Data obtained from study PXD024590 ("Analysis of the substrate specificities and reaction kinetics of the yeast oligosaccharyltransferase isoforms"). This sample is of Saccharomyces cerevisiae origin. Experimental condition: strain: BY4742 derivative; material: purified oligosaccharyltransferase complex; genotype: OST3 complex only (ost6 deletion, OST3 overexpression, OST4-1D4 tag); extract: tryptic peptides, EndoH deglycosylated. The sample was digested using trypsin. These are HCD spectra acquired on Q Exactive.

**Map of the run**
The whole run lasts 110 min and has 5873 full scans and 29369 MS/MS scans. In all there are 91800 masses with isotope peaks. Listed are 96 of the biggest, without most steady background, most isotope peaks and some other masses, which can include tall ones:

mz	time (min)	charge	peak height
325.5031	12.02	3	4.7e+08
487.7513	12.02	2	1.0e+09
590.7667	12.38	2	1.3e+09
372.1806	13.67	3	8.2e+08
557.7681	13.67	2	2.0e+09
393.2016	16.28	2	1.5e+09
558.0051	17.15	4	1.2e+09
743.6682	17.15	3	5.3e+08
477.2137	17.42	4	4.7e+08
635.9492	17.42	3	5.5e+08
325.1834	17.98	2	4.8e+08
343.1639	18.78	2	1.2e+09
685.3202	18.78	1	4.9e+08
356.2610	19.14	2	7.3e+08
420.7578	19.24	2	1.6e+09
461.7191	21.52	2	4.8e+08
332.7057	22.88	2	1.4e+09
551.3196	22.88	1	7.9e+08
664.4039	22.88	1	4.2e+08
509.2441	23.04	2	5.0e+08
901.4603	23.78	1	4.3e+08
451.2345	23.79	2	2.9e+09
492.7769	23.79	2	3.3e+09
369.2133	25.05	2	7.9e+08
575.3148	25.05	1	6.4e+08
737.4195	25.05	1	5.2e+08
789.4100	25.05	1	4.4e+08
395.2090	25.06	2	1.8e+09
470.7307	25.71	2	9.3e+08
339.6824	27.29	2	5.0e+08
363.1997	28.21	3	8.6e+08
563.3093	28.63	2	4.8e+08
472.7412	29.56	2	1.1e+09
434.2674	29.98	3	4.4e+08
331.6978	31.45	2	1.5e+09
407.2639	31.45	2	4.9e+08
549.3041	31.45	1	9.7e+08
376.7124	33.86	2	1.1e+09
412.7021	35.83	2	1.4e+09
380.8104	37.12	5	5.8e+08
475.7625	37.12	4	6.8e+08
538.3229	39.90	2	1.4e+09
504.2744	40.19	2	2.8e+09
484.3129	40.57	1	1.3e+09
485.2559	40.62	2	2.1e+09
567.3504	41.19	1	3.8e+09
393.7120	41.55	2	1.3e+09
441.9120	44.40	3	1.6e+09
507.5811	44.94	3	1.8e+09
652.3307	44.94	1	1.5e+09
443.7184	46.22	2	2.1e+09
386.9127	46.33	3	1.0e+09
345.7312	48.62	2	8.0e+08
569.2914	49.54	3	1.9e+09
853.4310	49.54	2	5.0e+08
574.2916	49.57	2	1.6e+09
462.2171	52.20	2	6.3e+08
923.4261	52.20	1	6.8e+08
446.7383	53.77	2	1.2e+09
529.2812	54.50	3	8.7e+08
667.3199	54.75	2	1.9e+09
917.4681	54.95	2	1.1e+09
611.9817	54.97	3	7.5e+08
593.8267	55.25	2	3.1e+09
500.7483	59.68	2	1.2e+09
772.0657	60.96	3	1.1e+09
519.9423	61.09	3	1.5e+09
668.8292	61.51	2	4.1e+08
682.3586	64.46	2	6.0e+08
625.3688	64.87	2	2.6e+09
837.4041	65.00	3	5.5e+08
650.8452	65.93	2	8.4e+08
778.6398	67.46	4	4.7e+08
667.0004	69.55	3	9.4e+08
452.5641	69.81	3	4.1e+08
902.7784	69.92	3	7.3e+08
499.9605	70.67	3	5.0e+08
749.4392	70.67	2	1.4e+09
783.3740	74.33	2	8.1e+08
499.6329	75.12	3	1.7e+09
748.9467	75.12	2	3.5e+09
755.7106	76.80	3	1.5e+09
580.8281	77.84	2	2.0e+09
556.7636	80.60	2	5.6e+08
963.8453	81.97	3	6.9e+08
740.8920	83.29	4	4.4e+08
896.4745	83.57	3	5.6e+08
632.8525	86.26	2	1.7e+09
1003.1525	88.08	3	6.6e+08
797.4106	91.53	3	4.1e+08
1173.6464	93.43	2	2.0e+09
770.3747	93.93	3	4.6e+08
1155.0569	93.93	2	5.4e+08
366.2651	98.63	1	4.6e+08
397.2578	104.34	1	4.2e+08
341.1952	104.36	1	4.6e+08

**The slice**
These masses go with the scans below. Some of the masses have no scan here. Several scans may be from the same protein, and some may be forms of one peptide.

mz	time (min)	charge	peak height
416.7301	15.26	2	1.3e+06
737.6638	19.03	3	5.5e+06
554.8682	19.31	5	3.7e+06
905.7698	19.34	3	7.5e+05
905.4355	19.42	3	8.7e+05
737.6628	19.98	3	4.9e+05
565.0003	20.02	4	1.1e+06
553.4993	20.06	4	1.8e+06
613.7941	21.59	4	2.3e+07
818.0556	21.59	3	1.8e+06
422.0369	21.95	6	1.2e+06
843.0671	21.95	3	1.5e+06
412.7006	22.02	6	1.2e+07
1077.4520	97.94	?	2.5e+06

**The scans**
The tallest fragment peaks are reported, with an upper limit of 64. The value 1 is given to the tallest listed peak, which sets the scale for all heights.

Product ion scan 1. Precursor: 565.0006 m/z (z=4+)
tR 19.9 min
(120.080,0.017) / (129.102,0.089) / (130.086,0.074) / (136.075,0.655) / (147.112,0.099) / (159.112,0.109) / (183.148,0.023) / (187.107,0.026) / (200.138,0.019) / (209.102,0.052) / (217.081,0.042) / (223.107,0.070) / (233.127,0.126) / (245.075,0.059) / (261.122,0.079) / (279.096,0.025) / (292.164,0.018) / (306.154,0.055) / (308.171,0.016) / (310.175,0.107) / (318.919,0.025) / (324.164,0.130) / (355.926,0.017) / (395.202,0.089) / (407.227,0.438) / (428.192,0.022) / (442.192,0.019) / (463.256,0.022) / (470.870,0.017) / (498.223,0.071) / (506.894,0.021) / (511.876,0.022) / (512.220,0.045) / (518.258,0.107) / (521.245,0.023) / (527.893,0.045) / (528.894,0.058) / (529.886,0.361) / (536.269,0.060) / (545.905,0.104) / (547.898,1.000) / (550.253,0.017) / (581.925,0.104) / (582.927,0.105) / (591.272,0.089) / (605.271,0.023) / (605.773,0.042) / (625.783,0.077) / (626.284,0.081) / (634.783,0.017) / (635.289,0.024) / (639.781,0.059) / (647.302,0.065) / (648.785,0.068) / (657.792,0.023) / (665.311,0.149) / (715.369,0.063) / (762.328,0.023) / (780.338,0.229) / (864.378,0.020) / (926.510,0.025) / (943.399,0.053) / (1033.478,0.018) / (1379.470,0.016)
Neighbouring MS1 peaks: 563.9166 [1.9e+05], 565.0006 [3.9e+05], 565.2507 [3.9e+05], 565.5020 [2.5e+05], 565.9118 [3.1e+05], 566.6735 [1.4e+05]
Candidate sequences:
1) SVHAVHSHADGT[Formyl]SYDEEPYK	40%
2) SVHAVHSHADGTS[Formyl]YDEEPYK	40%
3) SVHAVHS[Formyl]HADGTSYDEEPYK	5%
Same sequence; the site is what is uncertain.
Protein: Dolichyl-diphosphooligosaccharide--protein glycosyltransferase subunit WBP1 (WBP1, P33767)
Matched peaks (first sequence): y1-18 at 129.102, y1-17 at 130.086, imm(Y) at 136.075, y1 at 147.112, a2 at 159.112, b2 at 187.107, int HA at 209.102, int T[Formyl]S at 217.081, int PY-28 at 233.127, int DE at 245.075, int PY at 261.122, int YD at 279.096, y2-18 at 292.164, b3-18 at 306.154, int VHA at 308.171, y2 at 310.175, b3 at 324.164, b4 at 395.202, y3 at 407.227, y4-18 at 518.258, b10(2+) at 521.245, y4 at 536.269, b12-18(2+) at 605.271, y5-18 at 647.302, b13-18(2+) at 648.785, b13(2+) at 657.792, y5 at 665.311, y6-18 at 762.328, y6 at 780.338, y7 at 943.399

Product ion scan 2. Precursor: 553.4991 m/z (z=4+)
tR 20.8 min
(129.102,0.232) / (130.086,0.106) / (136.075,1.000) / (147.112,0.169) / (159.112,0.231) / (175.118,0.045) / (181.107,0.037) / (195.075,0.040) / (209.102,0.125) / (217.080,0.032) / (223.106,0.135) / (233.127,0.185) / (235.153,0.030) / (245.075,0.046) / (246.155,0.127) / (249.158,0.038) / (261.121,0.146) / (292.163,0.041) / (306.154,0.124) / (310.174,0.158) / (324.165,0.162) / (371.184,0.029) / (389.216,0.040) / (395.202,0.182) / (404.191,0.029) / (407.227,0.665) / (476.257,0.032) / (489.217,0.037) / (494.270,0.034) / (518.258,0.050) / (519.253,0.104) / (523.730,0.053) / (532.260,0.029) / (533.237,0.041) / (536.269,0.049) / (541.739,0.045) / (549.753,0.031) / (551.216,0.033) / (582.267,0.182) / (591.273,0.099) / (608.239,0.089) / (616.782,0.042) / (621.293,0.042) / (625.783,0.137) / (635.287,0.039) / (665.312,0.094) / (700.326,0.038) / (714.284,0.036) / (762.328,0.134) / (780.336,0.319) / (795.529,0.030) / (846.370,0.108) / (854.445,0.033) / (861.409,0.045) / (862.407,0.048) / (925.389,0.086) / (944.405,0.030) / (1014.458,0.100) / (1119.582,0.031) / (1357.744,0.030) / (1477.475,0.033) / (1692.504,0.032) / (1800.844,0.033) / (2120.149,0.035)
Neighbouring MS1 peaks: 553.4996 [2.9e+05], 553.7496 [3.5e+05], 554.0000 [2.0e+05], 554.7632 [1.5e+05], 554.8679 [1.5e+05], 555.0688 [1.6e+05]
Candidate sequences:
1) SVHAVHSHADGTSYD[Dehydrated]EEPYK	40%
2) SVHAVHSHADGT[Dehydrated]SYDEEPYK	25%
3) SVHAVHSHAD[Dehydrated]GTSYDEEPYK	15%
Same sequence; the site is what is uncertain.
Protein: Dolichyl-diphosphooligosaccharide--protein glycosyltransferase subunit WBP1 (WBP1, P33767), if the peptide is right
Matched peaks (first sequence): y1-18 at 129.102, y1-17 at 130.086, imm(Y) at 136.075, y1 at 147.112, a2 at 159.112, int HA-28 at 181.107, int HA at 209.102, int PY-28 at 233.127, int PY at 261.121, y2-18 at 292.163, b3-18 at 306.154, y2 at 310.174, b3 at 324.165, y3-18 at 389.216, b4 at 395.202, y3 at 407.227, b5-18 at 476.257, b5 at 494.270, y4-18 at 518.258, y4 at 536.269, b11(2+) at 549.753, b12-18(2+) at 591.273, y5 at 665.312, y6 at 762.328, y7 at 925.389, y17(2+) at 944.405

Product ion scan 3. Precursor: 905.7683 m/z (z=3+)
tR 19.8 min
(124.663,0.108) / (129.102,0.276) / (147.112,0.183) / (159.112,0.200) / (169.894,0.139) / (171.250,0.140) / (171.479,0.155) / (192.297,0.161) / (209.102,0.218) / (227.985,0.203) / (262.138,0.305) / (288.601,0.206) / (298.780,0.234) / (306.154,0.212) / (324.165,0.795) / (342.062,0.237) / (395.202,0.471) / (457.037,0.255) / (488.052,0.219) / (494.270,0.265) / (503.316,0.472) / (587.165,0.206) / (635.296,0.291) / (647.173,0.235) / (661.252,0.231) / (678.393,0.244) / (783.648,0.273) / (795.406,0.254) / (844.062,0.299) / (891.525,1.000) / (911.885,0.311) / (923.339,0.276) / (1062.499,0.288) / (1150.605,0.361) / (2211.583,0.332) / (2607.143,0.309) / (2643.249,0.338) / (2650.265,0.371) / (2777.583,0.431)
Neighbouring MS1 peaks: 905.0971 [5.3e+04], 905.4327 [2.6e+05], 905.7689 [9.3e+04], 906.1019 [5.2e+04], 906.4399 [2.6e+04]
Candidate sequences:
1) SVHAVHSHADGTSYDEEPYKIKDK at M+2	90%
Protein: Dolichyl-diphosphooligosaccharide--protein glycosyltransferase subunit WBP1 (WBP1, P33767)
Matched peaks: y1-18 at 129.102, y1 at 147.112, a2 at 159.112, y2 at 262.138, b3-18 at 306.154, b3 at 324.165, b4 at 395.202, b5 at 494.270, y4 at 503.316, y7 at 891.525, b17(2+) at 911.885

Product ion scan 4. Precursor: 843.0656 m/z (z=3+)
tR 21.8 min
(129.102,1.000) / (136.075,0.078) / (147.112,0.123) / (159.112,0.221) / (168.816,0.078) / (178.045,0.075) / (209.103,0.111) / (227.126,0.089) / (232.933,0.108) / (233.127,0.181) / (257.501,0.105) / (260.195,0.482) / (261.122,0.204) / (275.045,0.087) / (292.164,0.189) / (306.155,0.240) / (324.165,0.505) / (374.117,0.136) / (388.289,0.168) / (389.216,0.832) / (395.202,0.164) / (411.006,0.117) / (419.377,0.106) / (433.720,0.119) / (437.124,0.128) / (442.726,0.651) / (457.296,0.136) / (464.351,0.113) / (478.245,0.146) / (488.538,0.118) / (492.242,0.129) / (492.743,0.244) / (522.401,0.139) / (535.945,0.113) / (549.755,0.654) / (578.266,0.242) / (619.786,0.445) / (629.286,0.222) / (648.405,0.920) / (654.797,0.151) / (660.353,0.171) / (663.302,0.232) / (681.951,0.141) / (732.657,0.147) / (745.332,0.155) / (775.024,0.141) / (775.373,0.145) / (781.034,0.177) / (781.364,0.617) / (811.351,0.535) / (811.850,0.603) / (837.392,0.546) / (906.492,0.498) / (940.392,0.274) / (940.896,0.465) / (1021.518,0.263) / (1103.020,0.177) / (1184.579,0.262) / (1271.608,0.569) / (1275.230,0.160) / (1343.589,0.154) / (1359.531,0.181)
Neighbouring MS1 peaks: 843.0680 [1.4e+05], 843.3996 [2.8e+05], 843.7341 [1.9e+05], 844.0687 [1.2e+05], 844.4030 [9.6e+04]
Candidate sequences:
1) SVHAVH[Carbamidomethyl]SHADGTSYDEEPYKIK	45%
2) SVHAVHSH[Carbamidomethyl]ADGTSYDEEPYKIK	30%
Same sequence; the site is what is uncertain.
Protein: Dolichyl-diphosphooligosaccharide--protein glycosyltransferase subunit WBP1 (WBP1, P33767), if the peptide is right
Matched peaks (first sequence): y1-18 at 129.102, imm(Y) at 136.075, y1 at 147.112, a2 at 159.112, int HA at 209.103, int PY-28 at 233.127, y2 at 260.195, int PY at 261.122, int YK at 292.164, b3-18 at 306.155, b3 at 324.165, int DEE at 374.117, y3 at 388.289, int PYK at 389.216, b4 at 395.202, b9(2+) at 492.242, b10(2+) at 549.755, b11(2+) at 578.266, b12-18(2+) at 619.786, y5 at 648.405, b13-18(2+) at 663.302, b7 at 775.373, y20(3+) at 781.034, b15(2+) at 811.351, b15(2+) M+1 at 811.850, p-17(3+) at 837.392, y7 at 906.492, b17(2+) at 940.392, b17(2+) M+1 at 940.896, y8 at 1021.518, y9 at 1184.579, y10 at 1271.608, b13 at 1343.589

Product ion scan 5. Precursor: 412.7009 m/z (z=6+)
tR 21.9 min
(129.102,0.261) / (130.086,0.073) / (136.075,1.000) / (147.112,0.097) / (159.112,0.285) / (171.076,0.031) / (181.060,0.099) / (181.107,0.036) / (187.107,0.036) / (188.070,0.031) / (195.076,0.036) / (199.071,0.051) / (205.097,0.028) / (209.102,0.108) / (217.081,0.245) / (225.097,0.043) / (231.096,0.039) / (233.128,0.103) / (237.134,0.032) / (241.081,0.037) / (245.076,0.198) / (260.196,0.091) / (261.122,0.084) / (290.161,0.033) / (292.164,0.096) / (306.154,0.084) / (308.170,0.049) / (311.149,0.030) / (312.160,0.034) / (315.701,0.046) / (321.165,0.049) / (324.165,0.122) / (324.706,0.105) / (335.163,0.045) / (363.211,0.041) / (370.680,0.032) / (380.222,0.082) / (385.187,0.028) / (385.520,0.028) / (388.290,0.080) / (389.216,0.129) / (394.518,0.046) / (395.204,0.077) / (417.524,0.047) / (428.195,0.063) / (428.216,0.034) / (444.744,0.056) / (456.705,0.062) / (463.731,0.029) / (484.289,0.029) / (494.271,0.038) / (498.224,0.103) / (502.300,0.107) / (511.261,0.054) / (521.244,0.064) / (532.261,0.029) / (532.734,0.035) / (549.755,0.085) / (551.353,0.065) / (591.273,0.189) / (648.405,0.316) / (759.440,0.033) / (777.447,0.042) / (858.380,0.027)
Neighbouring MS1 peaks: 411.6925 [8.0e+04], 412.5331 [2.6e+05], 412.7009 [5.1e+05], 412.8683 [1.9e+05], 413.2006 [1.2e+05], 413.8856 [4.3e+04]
Candidate sequences:
1) SVHAVHSHADGTSYDEEPYKIK at M+1	99%
Protein: Dolichyl-diphosphooligosaccharide--protein glycosyltransferase subunit WBP1 (WBP1, P33767)
Matched peaks: y1-18 at 129.102, y1-17 at 130.086, imm(Y) at 136.075, y1 at 147.112, a2 at 159.112, int HA-28 at 181.107, b2 at 187.107, int HA at 209.102, int DE-28 at 217.081, int HS at 225.097, int PY-28 at 233.128, int VH at 237.134, int DE at 245.076, y2 at 260.196, int PY at 261.122, int YK at 292.164, b3-18 at 306.154, int VHA at 308.170, b3 at 324.165, y5(2+) at 324.706, y6-18(2+) at 380.222, y3 at 388.290, int PYK at 389.216, b4 at 395.204, b8(2+) at 428.216, y7-18(2+) at 444.744, b9(2+) at 463.731, b5 at 494.271, int PYKI at 502.300, y8(2+) at 511.261, b10(2+) at 521.244, b11(2+) at 549.755, y4 at 551.353, b12-18(2+) at 591.273, y5 at 648.405, y6-18 at 759.440, y6 at 777.447

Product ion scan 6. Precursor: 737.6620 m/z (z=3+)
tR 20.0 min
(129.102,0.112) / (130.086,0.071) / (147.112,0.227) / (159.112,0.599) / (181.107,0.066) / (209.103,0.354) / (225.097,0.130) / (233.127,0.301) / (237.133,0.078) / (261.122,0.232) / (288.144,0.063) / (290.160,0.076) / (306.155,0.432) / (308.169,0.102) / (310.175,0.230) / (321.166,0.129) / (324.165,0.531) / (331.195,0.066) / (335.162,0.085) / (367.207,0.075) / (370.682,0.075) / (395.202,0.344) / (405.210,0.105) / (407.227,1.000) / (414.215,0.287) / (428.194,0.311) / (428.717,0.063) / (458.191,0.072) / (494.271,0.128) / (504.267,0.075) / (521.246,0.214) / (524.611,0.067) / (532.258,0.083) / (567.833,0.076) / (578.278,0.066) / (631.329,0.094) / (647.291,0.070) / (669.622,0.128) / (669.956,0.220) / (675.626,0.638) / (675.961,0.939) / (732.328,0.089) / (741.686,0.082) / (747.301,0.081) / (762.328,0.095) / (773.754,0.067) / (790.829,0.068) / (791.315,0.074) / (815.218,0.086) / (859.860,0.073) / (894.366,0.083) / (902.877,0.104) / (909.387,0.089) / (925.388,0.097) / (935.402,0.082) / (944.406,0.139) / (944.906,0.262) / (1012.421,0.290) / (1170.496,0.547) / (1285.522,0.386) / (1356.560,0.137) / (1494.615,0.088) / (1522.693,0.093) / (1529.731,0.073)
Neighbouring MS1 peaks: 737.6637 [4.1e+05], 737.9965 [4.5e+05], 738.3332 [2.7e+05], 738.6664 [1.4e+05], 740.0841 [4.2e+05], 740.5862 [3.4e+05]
Candidate sequences:
1) SVHAVHSHADGTSYD[Dehydrated]EEPYK	40%
2) SVHAVHSHADGTSYDE[Dehydrated]EPYK	25%
3) SVHAVHSHADGTSYDEE[Dehydrated]PYK	25%
Same sequence; the site is what is uncertain.
Protein: Dolichyl-diphosphooligosaccharide--protein glycosyltransferase subunit WBP1 (WBP1, P33767)
Matched peaks (first sequence): y1-18 at 129.102, y1-17 at 130.086, y1 at 147.112, a2 at 159.112, int HA-28 at 181.107, int HA at 209.103, int HS at 225.097, int PY-28 at 233.127, int VH at 237.133, int PY at 261.122, b3-18 at 306.155, int VHA at 308.169, y2 at 310.175, b3 at 324.165, a4 at 367.207, b4 at 395.202, y3 at 407.227, b5 at 494.271, b10(2+) at 521.246, b6 at 631.329, y18(3+) at 675.626, y18(3+) M+1 at 675.961, y6 at 762.328, y14(2+) at 790.829, b17(2+) at 902.877, y7 at 925.388, y17-18(2+) at 935.402, y17(2+) at 944.406, y17(2+) M+1 at 944.906, y8 at 1012.421, y10 at 1170.496, y11 at 1285.522, y12 at 1356.560

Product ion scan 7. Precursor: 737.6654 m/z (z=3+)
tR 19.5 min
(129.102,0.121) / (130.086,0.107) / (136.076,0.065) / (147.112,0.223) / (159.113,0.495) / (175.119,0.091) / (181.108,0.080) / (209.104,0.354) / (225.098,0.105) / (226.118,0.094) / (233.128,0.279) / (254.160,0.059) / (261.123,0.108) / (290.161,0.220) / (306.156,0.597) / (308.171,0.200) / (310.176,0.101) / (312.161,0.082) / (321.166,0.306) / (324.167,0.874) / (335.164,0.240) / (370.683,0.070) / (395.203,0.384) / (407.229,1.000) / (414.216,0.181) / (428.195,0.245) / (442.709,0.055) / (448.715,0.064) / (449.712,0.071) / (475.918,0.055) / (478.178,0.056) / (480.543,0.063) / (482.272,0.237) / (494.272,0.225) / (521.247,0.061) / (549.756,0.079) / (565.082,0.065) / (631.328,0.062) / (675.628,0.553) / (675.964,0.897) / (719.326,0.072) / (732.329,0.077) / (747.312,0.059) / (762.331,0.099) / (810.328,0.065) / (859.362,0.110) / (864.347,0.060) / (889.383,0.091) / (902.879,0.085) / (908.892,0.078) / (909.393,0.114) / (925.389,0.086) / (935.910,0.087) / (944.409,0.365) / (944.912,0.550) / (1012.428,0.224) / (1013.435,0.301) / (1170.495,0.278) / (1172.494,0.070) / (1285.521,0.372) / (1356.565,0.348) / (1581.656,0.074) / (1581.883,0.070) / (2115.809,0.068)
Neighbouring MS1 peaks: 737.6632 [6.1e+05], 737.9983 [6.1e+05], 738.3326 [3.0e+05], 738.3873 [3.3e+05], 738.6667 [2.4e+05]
Candidate sequences:
1) SVHAVHSHADGTSYD[Dehydrated]EEPYK	60%
2) SVHAVHSHADGTSYDE[Dehydrated]EPYK	15%
3) SVHAVHSHADGTSYDEE[Dehydrated]PYK	15%
Same sequence; the site is what is uncertain.
Protein: Dolichyl-diphosphooligosaccharide--protein glycosyltransferase subunit WBP1 (WBP1, P33767)
Matched peaks (first sequence): y1-18 at 129.102, y1-17 at 130.086, imm(Y) at 136.076, y1 at 147.112, a2 at 159.113, int HA-28 at 181.108, int HA at 209.104, int HS at 225.098, int PY-28 at 233.128, int PY at 261.123, b3-18 at 306.156, int VHA at 308.171, y2 at 310.176, b3 at 324.167, b4 at 395.203, y3 at 407.229, b5 at 494.272, b10(2+) at 521.247, b11(2+) at 549.756, b6 at 631.328, y18(3+) at 675.628, y18(3+) M+1 at 675.964, y13(2+) at 747.312, y6 at 762.331, y15(2+) at 859.362, b17(2+) at 902.879, y16(2+) at 908.892, y16(2+) M+1 at 909.393, y7 at 925.389, y17(2+) at 944.409, y17(2+) M+1 at 944.912, y8 at 1012.428, y10 at 1170.495, y11 at 1285.521, y12 at 1356.565

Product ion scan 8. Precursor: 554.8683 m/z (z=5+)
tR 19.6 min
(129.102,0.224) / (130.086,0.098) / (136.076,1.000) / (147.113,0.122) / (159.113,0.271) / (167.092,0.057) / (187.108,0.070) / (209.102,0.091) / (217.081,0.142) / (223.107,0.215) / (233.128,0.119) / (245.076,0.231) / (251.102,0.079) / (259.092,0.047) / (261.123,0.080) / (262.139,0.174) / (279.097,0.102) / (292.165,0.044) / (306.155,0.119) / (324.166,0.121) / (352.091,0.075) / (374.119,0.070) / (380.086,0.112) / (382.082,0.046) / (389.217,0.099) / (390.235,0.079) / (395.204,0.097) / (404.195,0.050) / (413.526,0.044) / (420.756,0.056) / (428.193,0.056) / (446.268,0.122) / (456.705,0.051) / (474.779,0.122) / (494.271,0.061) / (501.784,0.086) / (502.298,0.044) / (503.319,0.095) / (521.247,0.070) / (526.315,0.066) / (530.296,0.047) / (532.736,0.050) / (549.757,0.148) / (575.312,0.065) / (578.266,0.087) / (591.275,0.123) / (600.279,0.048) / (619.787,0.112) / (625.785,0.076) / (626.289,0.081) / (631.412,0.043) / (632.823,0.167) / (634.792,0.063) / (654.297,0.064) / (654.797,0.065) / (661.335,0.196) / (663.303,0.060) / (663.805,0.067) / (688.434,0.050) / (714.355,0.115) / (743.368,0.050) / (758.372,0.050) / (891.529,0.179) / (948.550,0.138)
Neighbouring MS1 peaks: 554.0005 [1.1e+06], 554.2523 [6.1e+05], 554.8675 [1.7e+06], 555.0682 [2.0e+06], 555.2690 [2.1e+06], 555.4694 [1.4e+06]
Candidate sequences:
1) SVHAVH[Carbamidomethyl]SHADGTSYDEEPYKIKDK	30%
2) SVHAVHSH[Carbamidomethyl]ADGTSYDEEPYKIKDK	30%
3) SVHAVHSHAD[Carbamidomethyl]GTSYDEEPYKIKDK	5%
Same sequence; the site is what is uncertain.
Protein: Dolichyl-diphosphooligosaccharide--protein glycosyltransferase subunit WBP1 (WBP1, P33767), if the peptide is right
Matched peaks (first sequence): y1-18 at 129.102, y1-17 at 130.086, imm(Y) at 136.076, y1 at 147.113, a2 at 159.113, b2 at 187.108, int HA at 209.102, int DE-28 at 217.081, int SY-28 at 223.107, int PY-28 at 233.128, int DE at 245.076, int SY at 251.102, int EE at 259.092, int PY at 261.123, y2 at 262.139, int YD at 279.097, int YK at 292.165, b3-18 at 306.155, b3 at 324.166, int DEE at 374.119, int PYK at 389.217, y3 at 390.235, b4 at 395.204, y7(2+) at 446.268, b5 at 494.271, y8-18(2+) at 501.784, int PYKI at 502.298, y4 at 503.319, b10(2+) at 549.757, y9(2+) at 575.312, b11(2+) at 578.266, b12-18(2+) at 619.787, y5 at 631.412, y10(2+) at 632.823, b13-18(2+) at 663.303, b13-18(2+) M+1 at 663.805, y11(2+) at 714.355, y7 at 891.529

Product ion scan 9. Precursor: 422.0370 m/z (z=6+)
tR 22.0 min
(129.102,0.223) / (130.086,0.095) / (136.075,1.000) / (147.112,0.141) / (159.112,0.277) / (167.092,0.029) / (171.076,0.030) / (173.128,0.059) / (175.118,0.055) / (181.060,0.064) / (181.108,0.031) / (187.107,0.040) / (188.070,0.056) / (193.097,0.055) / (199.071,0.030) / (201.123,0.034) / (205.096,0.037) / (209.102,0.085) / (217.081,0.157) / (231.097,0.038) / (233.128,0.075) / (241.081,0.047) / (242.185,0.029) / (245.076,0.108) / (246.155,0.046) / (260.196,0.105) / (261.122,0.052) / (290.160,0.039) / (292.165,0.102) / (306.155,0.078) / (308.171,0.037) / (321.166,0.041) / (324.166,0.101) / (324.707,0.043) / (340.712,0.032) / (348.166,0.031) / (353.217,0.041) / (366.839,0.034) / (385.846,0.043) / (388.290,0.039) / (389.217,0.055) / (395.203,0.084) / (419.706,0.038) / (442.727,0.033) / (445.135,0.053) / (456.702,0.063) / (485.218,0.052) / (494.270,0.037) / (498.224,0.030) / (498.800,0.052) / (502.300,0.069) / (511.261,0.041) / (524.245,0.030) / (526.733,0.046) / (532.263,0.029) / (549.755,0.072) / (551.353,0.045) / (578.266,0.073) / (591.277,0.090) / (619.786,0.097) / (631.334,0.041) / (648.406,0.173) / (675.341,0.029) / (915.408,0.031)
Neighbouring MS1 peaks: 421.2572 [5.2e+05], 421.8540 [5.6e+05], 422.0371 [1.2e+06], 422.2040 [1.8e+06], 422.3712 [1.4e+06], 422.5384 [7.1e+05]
Candidate sequences:
1) SVHAVHSH[Carbamidomethyl]ADGTSYDEEPYKIK	45%
2) SVHAVH[Carbamidomethyl]SHADGTSYDEEPYKIK	20%
3) SVHAVHSHAD[Carbamidomethyl]GTSYDEEPYKIK	10%
Same sequence; the site is what is uncertain.
Protein: Dolichyl-diphosphooligosaccharide--protein glycosyltransferase subunit WBP1 (WBP1, P33767), if the peptide is right
Matched peaks (first sequence): y1-18 at 129.102, y1-17 at 130.086, imm(Y) at 136.075, y1 at 147.112, a2 at 159.112, int HA-28 at 181.108, b2 at 187.107, int HA at 209.102, int DE-28 at 217.081, int PY-28 at 233.128, y2-18 at 242.185, int DE at 245.076, y2 at 260.196, int PY at 261.122, int YK at 292.165, b3-18 at 306.155, int VHA at 308.171, b3 at 324.166, y5(2+) at 324.707, b10(3+) at 366.839, b11(3+) at 385.846, y3 at 388.290, int PYK at 389.217, b4 at 395.203, b5 at 494.270, int PYKI at 502.300, y8(2+) at 511.261, b10(2+) at 549.755, y4 at 551.353, b11(2+) at 578.266, b12-18(2+) at 619.786, b6 at 631.334, y5 at 648.406

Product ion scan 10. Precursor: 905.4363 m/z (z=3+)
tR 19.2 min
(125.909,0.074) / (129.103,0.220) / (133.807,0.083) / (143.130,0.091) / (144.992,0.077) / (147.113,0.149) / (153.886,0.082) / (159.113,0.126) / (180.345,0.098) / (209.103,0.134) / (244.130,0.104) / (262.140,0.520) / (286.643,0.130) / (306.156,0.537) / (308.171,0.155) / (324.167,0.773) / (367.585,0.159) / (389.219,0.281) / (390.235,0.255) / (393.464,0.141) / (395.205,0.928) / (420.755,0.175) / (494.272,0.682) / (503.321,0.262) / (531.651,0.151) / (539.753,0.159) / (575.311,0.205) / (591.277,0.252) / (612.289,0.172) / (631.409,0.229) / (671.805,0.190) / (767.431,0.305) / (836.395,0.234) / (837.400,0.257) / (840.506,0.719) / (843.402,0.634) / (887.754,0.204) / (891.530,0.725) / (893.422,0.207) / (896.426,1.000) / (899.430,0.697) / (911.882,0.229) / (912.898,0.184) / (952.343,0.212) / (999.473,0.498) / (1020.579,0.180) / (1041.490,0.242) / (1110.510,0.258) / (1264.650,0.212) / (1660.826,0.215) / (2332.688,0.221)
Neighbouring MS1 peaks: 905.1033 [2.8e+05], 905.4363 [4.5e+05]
Candidate sequences:
1) SVHAVHSHADGTSYDEEPYKIKDK at M+1	99%
Protein: Dolichyl-diphosphooligosaccharide--protein glycosyltransferase subunit WBP1 (WBP1, P33767)
Matched peaks: y1-18 at 129.103, y1 at 147.113, a2 at 159.113, int HA at 209.103, y2-18 at 244.130, y2 at 262.140, b3-18 at 306.156, int VHA at 308.171, b3 at 324.167, int PYK at 389.219, y3 at 390.235, b4 at 395.205, b5 at 494.272, y4 at 503.321, y9(2+) at 575.311, b12-18(2+) at 591.277, y5 at 631.409, b8-18 at 837.400, y7 at 891.530, p-17(3+) at 899.430, b17(2+) at 911.882, y8 at 1020.579, b10 at 1041.490, y19(2+) at 1110.510, y10 at 1264.650

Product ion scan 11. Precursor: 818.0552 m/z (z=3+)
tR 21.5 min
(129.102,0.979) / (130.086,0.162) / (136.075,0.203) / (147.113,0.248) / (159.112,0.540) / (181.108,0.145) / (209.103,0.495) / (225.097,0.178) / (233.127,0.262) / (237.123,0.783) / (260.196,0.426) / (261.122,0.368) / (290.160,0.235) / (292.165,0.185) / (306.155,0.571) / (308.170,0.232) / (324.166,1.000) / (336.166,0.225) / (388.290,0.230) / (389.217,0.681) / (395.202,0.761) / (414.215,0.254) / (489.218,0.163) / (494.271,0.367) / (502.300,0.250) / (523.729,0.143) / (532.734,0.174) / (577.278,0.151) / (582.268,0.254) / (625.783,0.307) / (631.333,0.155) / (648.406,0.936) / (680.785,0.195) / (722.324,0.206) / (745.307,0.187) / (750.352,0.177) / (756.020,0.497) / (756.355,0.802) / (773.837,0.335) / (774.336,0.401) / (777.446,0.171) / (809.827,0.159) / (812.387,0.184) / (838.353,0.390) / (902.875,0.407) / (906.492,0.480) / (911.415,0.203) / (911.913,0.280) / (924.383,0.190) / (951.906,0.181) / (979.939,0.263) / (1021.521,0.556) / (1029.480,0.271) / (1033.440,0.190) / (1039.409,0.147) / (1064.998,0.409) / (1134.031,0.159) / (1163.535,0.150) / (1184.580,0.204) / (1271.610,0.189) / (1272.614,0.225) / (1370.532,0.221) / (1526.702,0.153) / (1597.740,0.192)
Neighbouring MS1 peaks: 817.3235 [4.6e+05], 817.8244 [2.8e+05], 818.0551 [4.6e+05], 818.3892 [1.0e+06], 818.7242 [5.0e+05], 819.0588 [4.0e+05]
Candidate sequences:
1) SVHAVHSHAD[Dehydrated]GTSYDEEPYKIK	75%
2) SVHAVHSHADGT[Dehydrated]SYDEEPYKIK	15%
Same sequence; the site is what is uncertain.
Protein: Dolichyl-diphosphooligosaccharide--protein glycosyltransferase subunit WBP1 (WBP1, P33767)
Matched peaks (first sequence): y1-18 at 129.102, y1-17 at 130.086, imm(Y) at 136.075, y1 at 147.113, a2 at 159.112, int HA-28 at 181.108, int HA at 209.103, int HS at 225.097, int PY-28 at 233.127, y2 at 260.196, int PY at 261.122, int YK at 292.165, b3-18 at 306.155, int VHA at 308.170, b3 at 324.166, y3 at 388.290, int PYK at 389.217, b4 at 395.202, b5 at 494.271, int PYKI at 502.300, b12-18(2+) at 582.268, b13-18(2+) at 625.783, b6 at 631.333, y5 at 648.406, y20(3+) at 756.020, y20(3+) M+1 at 756.355, b15(2+) at 773.837, b15(2+) M+1 at 774.336, y6 at 777.446, b16(2+) at 838.353, b17(2+) at 902.875, y7 at 906.492, y16(2+) at 911.415, y16(2+) M+1 at 911.913, y17(2+) at 979.939, y8 at 1021.521, y18(2+) at 1029.480, y19(2+) at 1064.998, b12-18 at 1163.535, y9 at 1184.580, y10 at 1271.610, y10 M+1 at 1272.614, y13 at 1526.702, y14 at 1597.740

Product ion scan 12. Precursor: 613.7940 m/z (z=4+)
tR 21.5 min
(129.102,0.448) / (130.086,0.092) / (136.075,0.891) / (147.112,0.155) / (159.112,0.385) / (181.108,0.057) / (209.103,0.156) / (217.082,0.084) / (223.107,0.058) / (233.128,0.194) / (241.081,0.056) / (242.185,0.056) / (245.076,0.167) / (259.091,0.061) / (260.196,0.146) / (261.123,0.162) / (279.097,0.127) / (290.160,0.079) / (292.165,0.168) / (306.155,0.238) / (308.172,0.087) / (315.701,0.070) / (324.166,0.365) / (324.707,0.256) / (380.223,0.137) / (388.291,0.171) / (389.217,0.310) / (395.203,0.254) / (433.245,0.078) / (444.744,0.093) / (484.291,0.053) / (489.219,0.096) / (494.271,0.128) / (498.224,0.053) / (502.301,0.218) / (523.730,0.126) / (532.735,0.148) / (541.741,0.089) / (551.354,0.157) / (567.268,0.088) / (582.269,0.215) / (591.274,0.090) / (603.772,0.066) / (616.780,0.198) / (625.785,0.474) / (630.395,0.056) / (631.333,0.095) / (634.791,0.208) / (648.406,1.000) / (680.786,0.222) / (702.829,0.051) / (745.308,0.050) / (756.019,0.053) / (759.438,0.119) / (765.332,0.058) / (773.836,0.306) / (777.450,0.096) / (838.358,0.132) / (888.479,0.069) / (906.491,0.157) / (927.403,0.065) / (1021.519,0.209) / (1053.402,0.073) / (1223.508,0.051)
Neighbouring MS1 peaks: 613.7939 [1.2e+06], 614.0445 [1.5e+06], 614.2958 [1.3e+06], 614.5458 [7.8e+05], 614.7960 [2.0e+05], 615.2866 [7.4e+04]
Candidate sequences:
1) SVHAVHSHAD[Dehydrated]GTSYDEEPYKIK	65%
2) SVHAVHSHADGT[Dehydrated]SYDEEPYKIK	10%
3) SVHAVHS[Dehydrated]HADGTSYDEEPYKIK	10%
Same sequence; the site is what is uncertain.
Protein: Dolichyl-diphosphooligosaccharide--protein glycosyltransferase subunit WBP1 (WBP1, P33767)
Matched peaks (first sequence): y1-18 at 129.102, y1-17 at 130.086, imm(Y) at 136.075, y1 at 147.112, a2 at 159.112, int HA-28 at 181.108, int HA at 209.103, int DE-28 at 217.082, int PY-28 at 233.128, int EE-18 at 241.081, y2-18 at 242.185, int DE at 245.076, int EE at 259.091, y2 at 260.196, int PY at 261.123, int YD at 279.097, int YK at 292.165, b3-18 at 306.155, int VHA at 308.172, b3 at 324.166, y5(2+) at 324.707, y6-18(2+) at 380.223, y3 at 388.291, int PYK at 389.217, b4 at 395.203, y7-18(2+) at 444.744, b5 at 494.271, int PYKI at 502.301, y4 at 551.354, y20(4+) at 567.268, b12-18(2+) at 582.269, b12(2+) at 591.274, b13-18(2+) at 625.785, b6 at 631.333, b13(2+) at 634.791, y5 at 648.406, y20(3+) at 756.019, y6-18 at 759.438, b15(2+) at 773.836, y6 at 777.450, b16(2+) at 838.358, y7-18 at 888.479, y7 at 906.491, y8 at 1021.519

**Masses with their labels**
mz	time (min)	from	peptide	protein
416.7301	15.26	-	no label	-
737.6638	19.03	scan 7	SVHAVHSHADGTSYD[Dehydrated]EEPYK (site uncertain)	WBP1
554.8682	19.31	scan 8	SVHAVH[Carbamidomethyl]SHADGTSYDEEPYKIKDK (only a guess)	WBP1, if the peptide is right
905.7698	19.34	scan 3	SVHAVHSHADGTSYDEEPYKIKDK at M+2	WBP1
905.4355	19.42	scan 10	SVHAVHSHADGTSYDEEPYKIKDK at M+1	WBP1
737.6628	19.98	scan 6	SVHAVHSHADGTSYD[Dehydrated]EEPYK (site uncertain)	WBP1
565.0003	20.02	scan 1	SVHAVHSHADGT[Formyl]SYDEEPYK (site uncertain)	WBP1
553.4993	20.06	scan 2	SVHAVHSHADGTSYD[Dehydrated]EEPYK (only a guess)	WBP1, if the peptide is right
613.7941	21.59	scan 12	SVHAVHSHAD[Dehydrated]GTSYDEEPYKIK (site uncertain)	WBP1
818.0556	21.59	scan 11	SVHAVHSHAD[Dehydrated]GTSYDEEPYKIK (site uncertain)	WBP1
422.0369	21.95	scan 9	SVHAVHSH[Carbamidomethyl]ADGTSYDEEPYKIK (only a guess)	WBP1, if the peptide is right
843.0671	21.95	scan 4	SVHAVH[Carbamidomethyl]SHADGTSYDEEPYKIK (only a guess)	WBP1, if the peptide is right
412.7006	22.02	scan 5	SVHAVHSHADGTSYDEEPYKIK at M+1	WBP1
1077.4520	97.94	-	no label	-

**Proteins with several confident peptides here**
- Scans 1, 3, 5, 6, 7, 10, 11 and 12: 3 peptides of Dolichyl-diphosphooligosaccharide--protein glycosyltransferase subunit WBP1 (WBP1, P33767). These scans cover residues 266-289 of its 430 residues. Scans 2, 4, 8 and 9 may belong here too.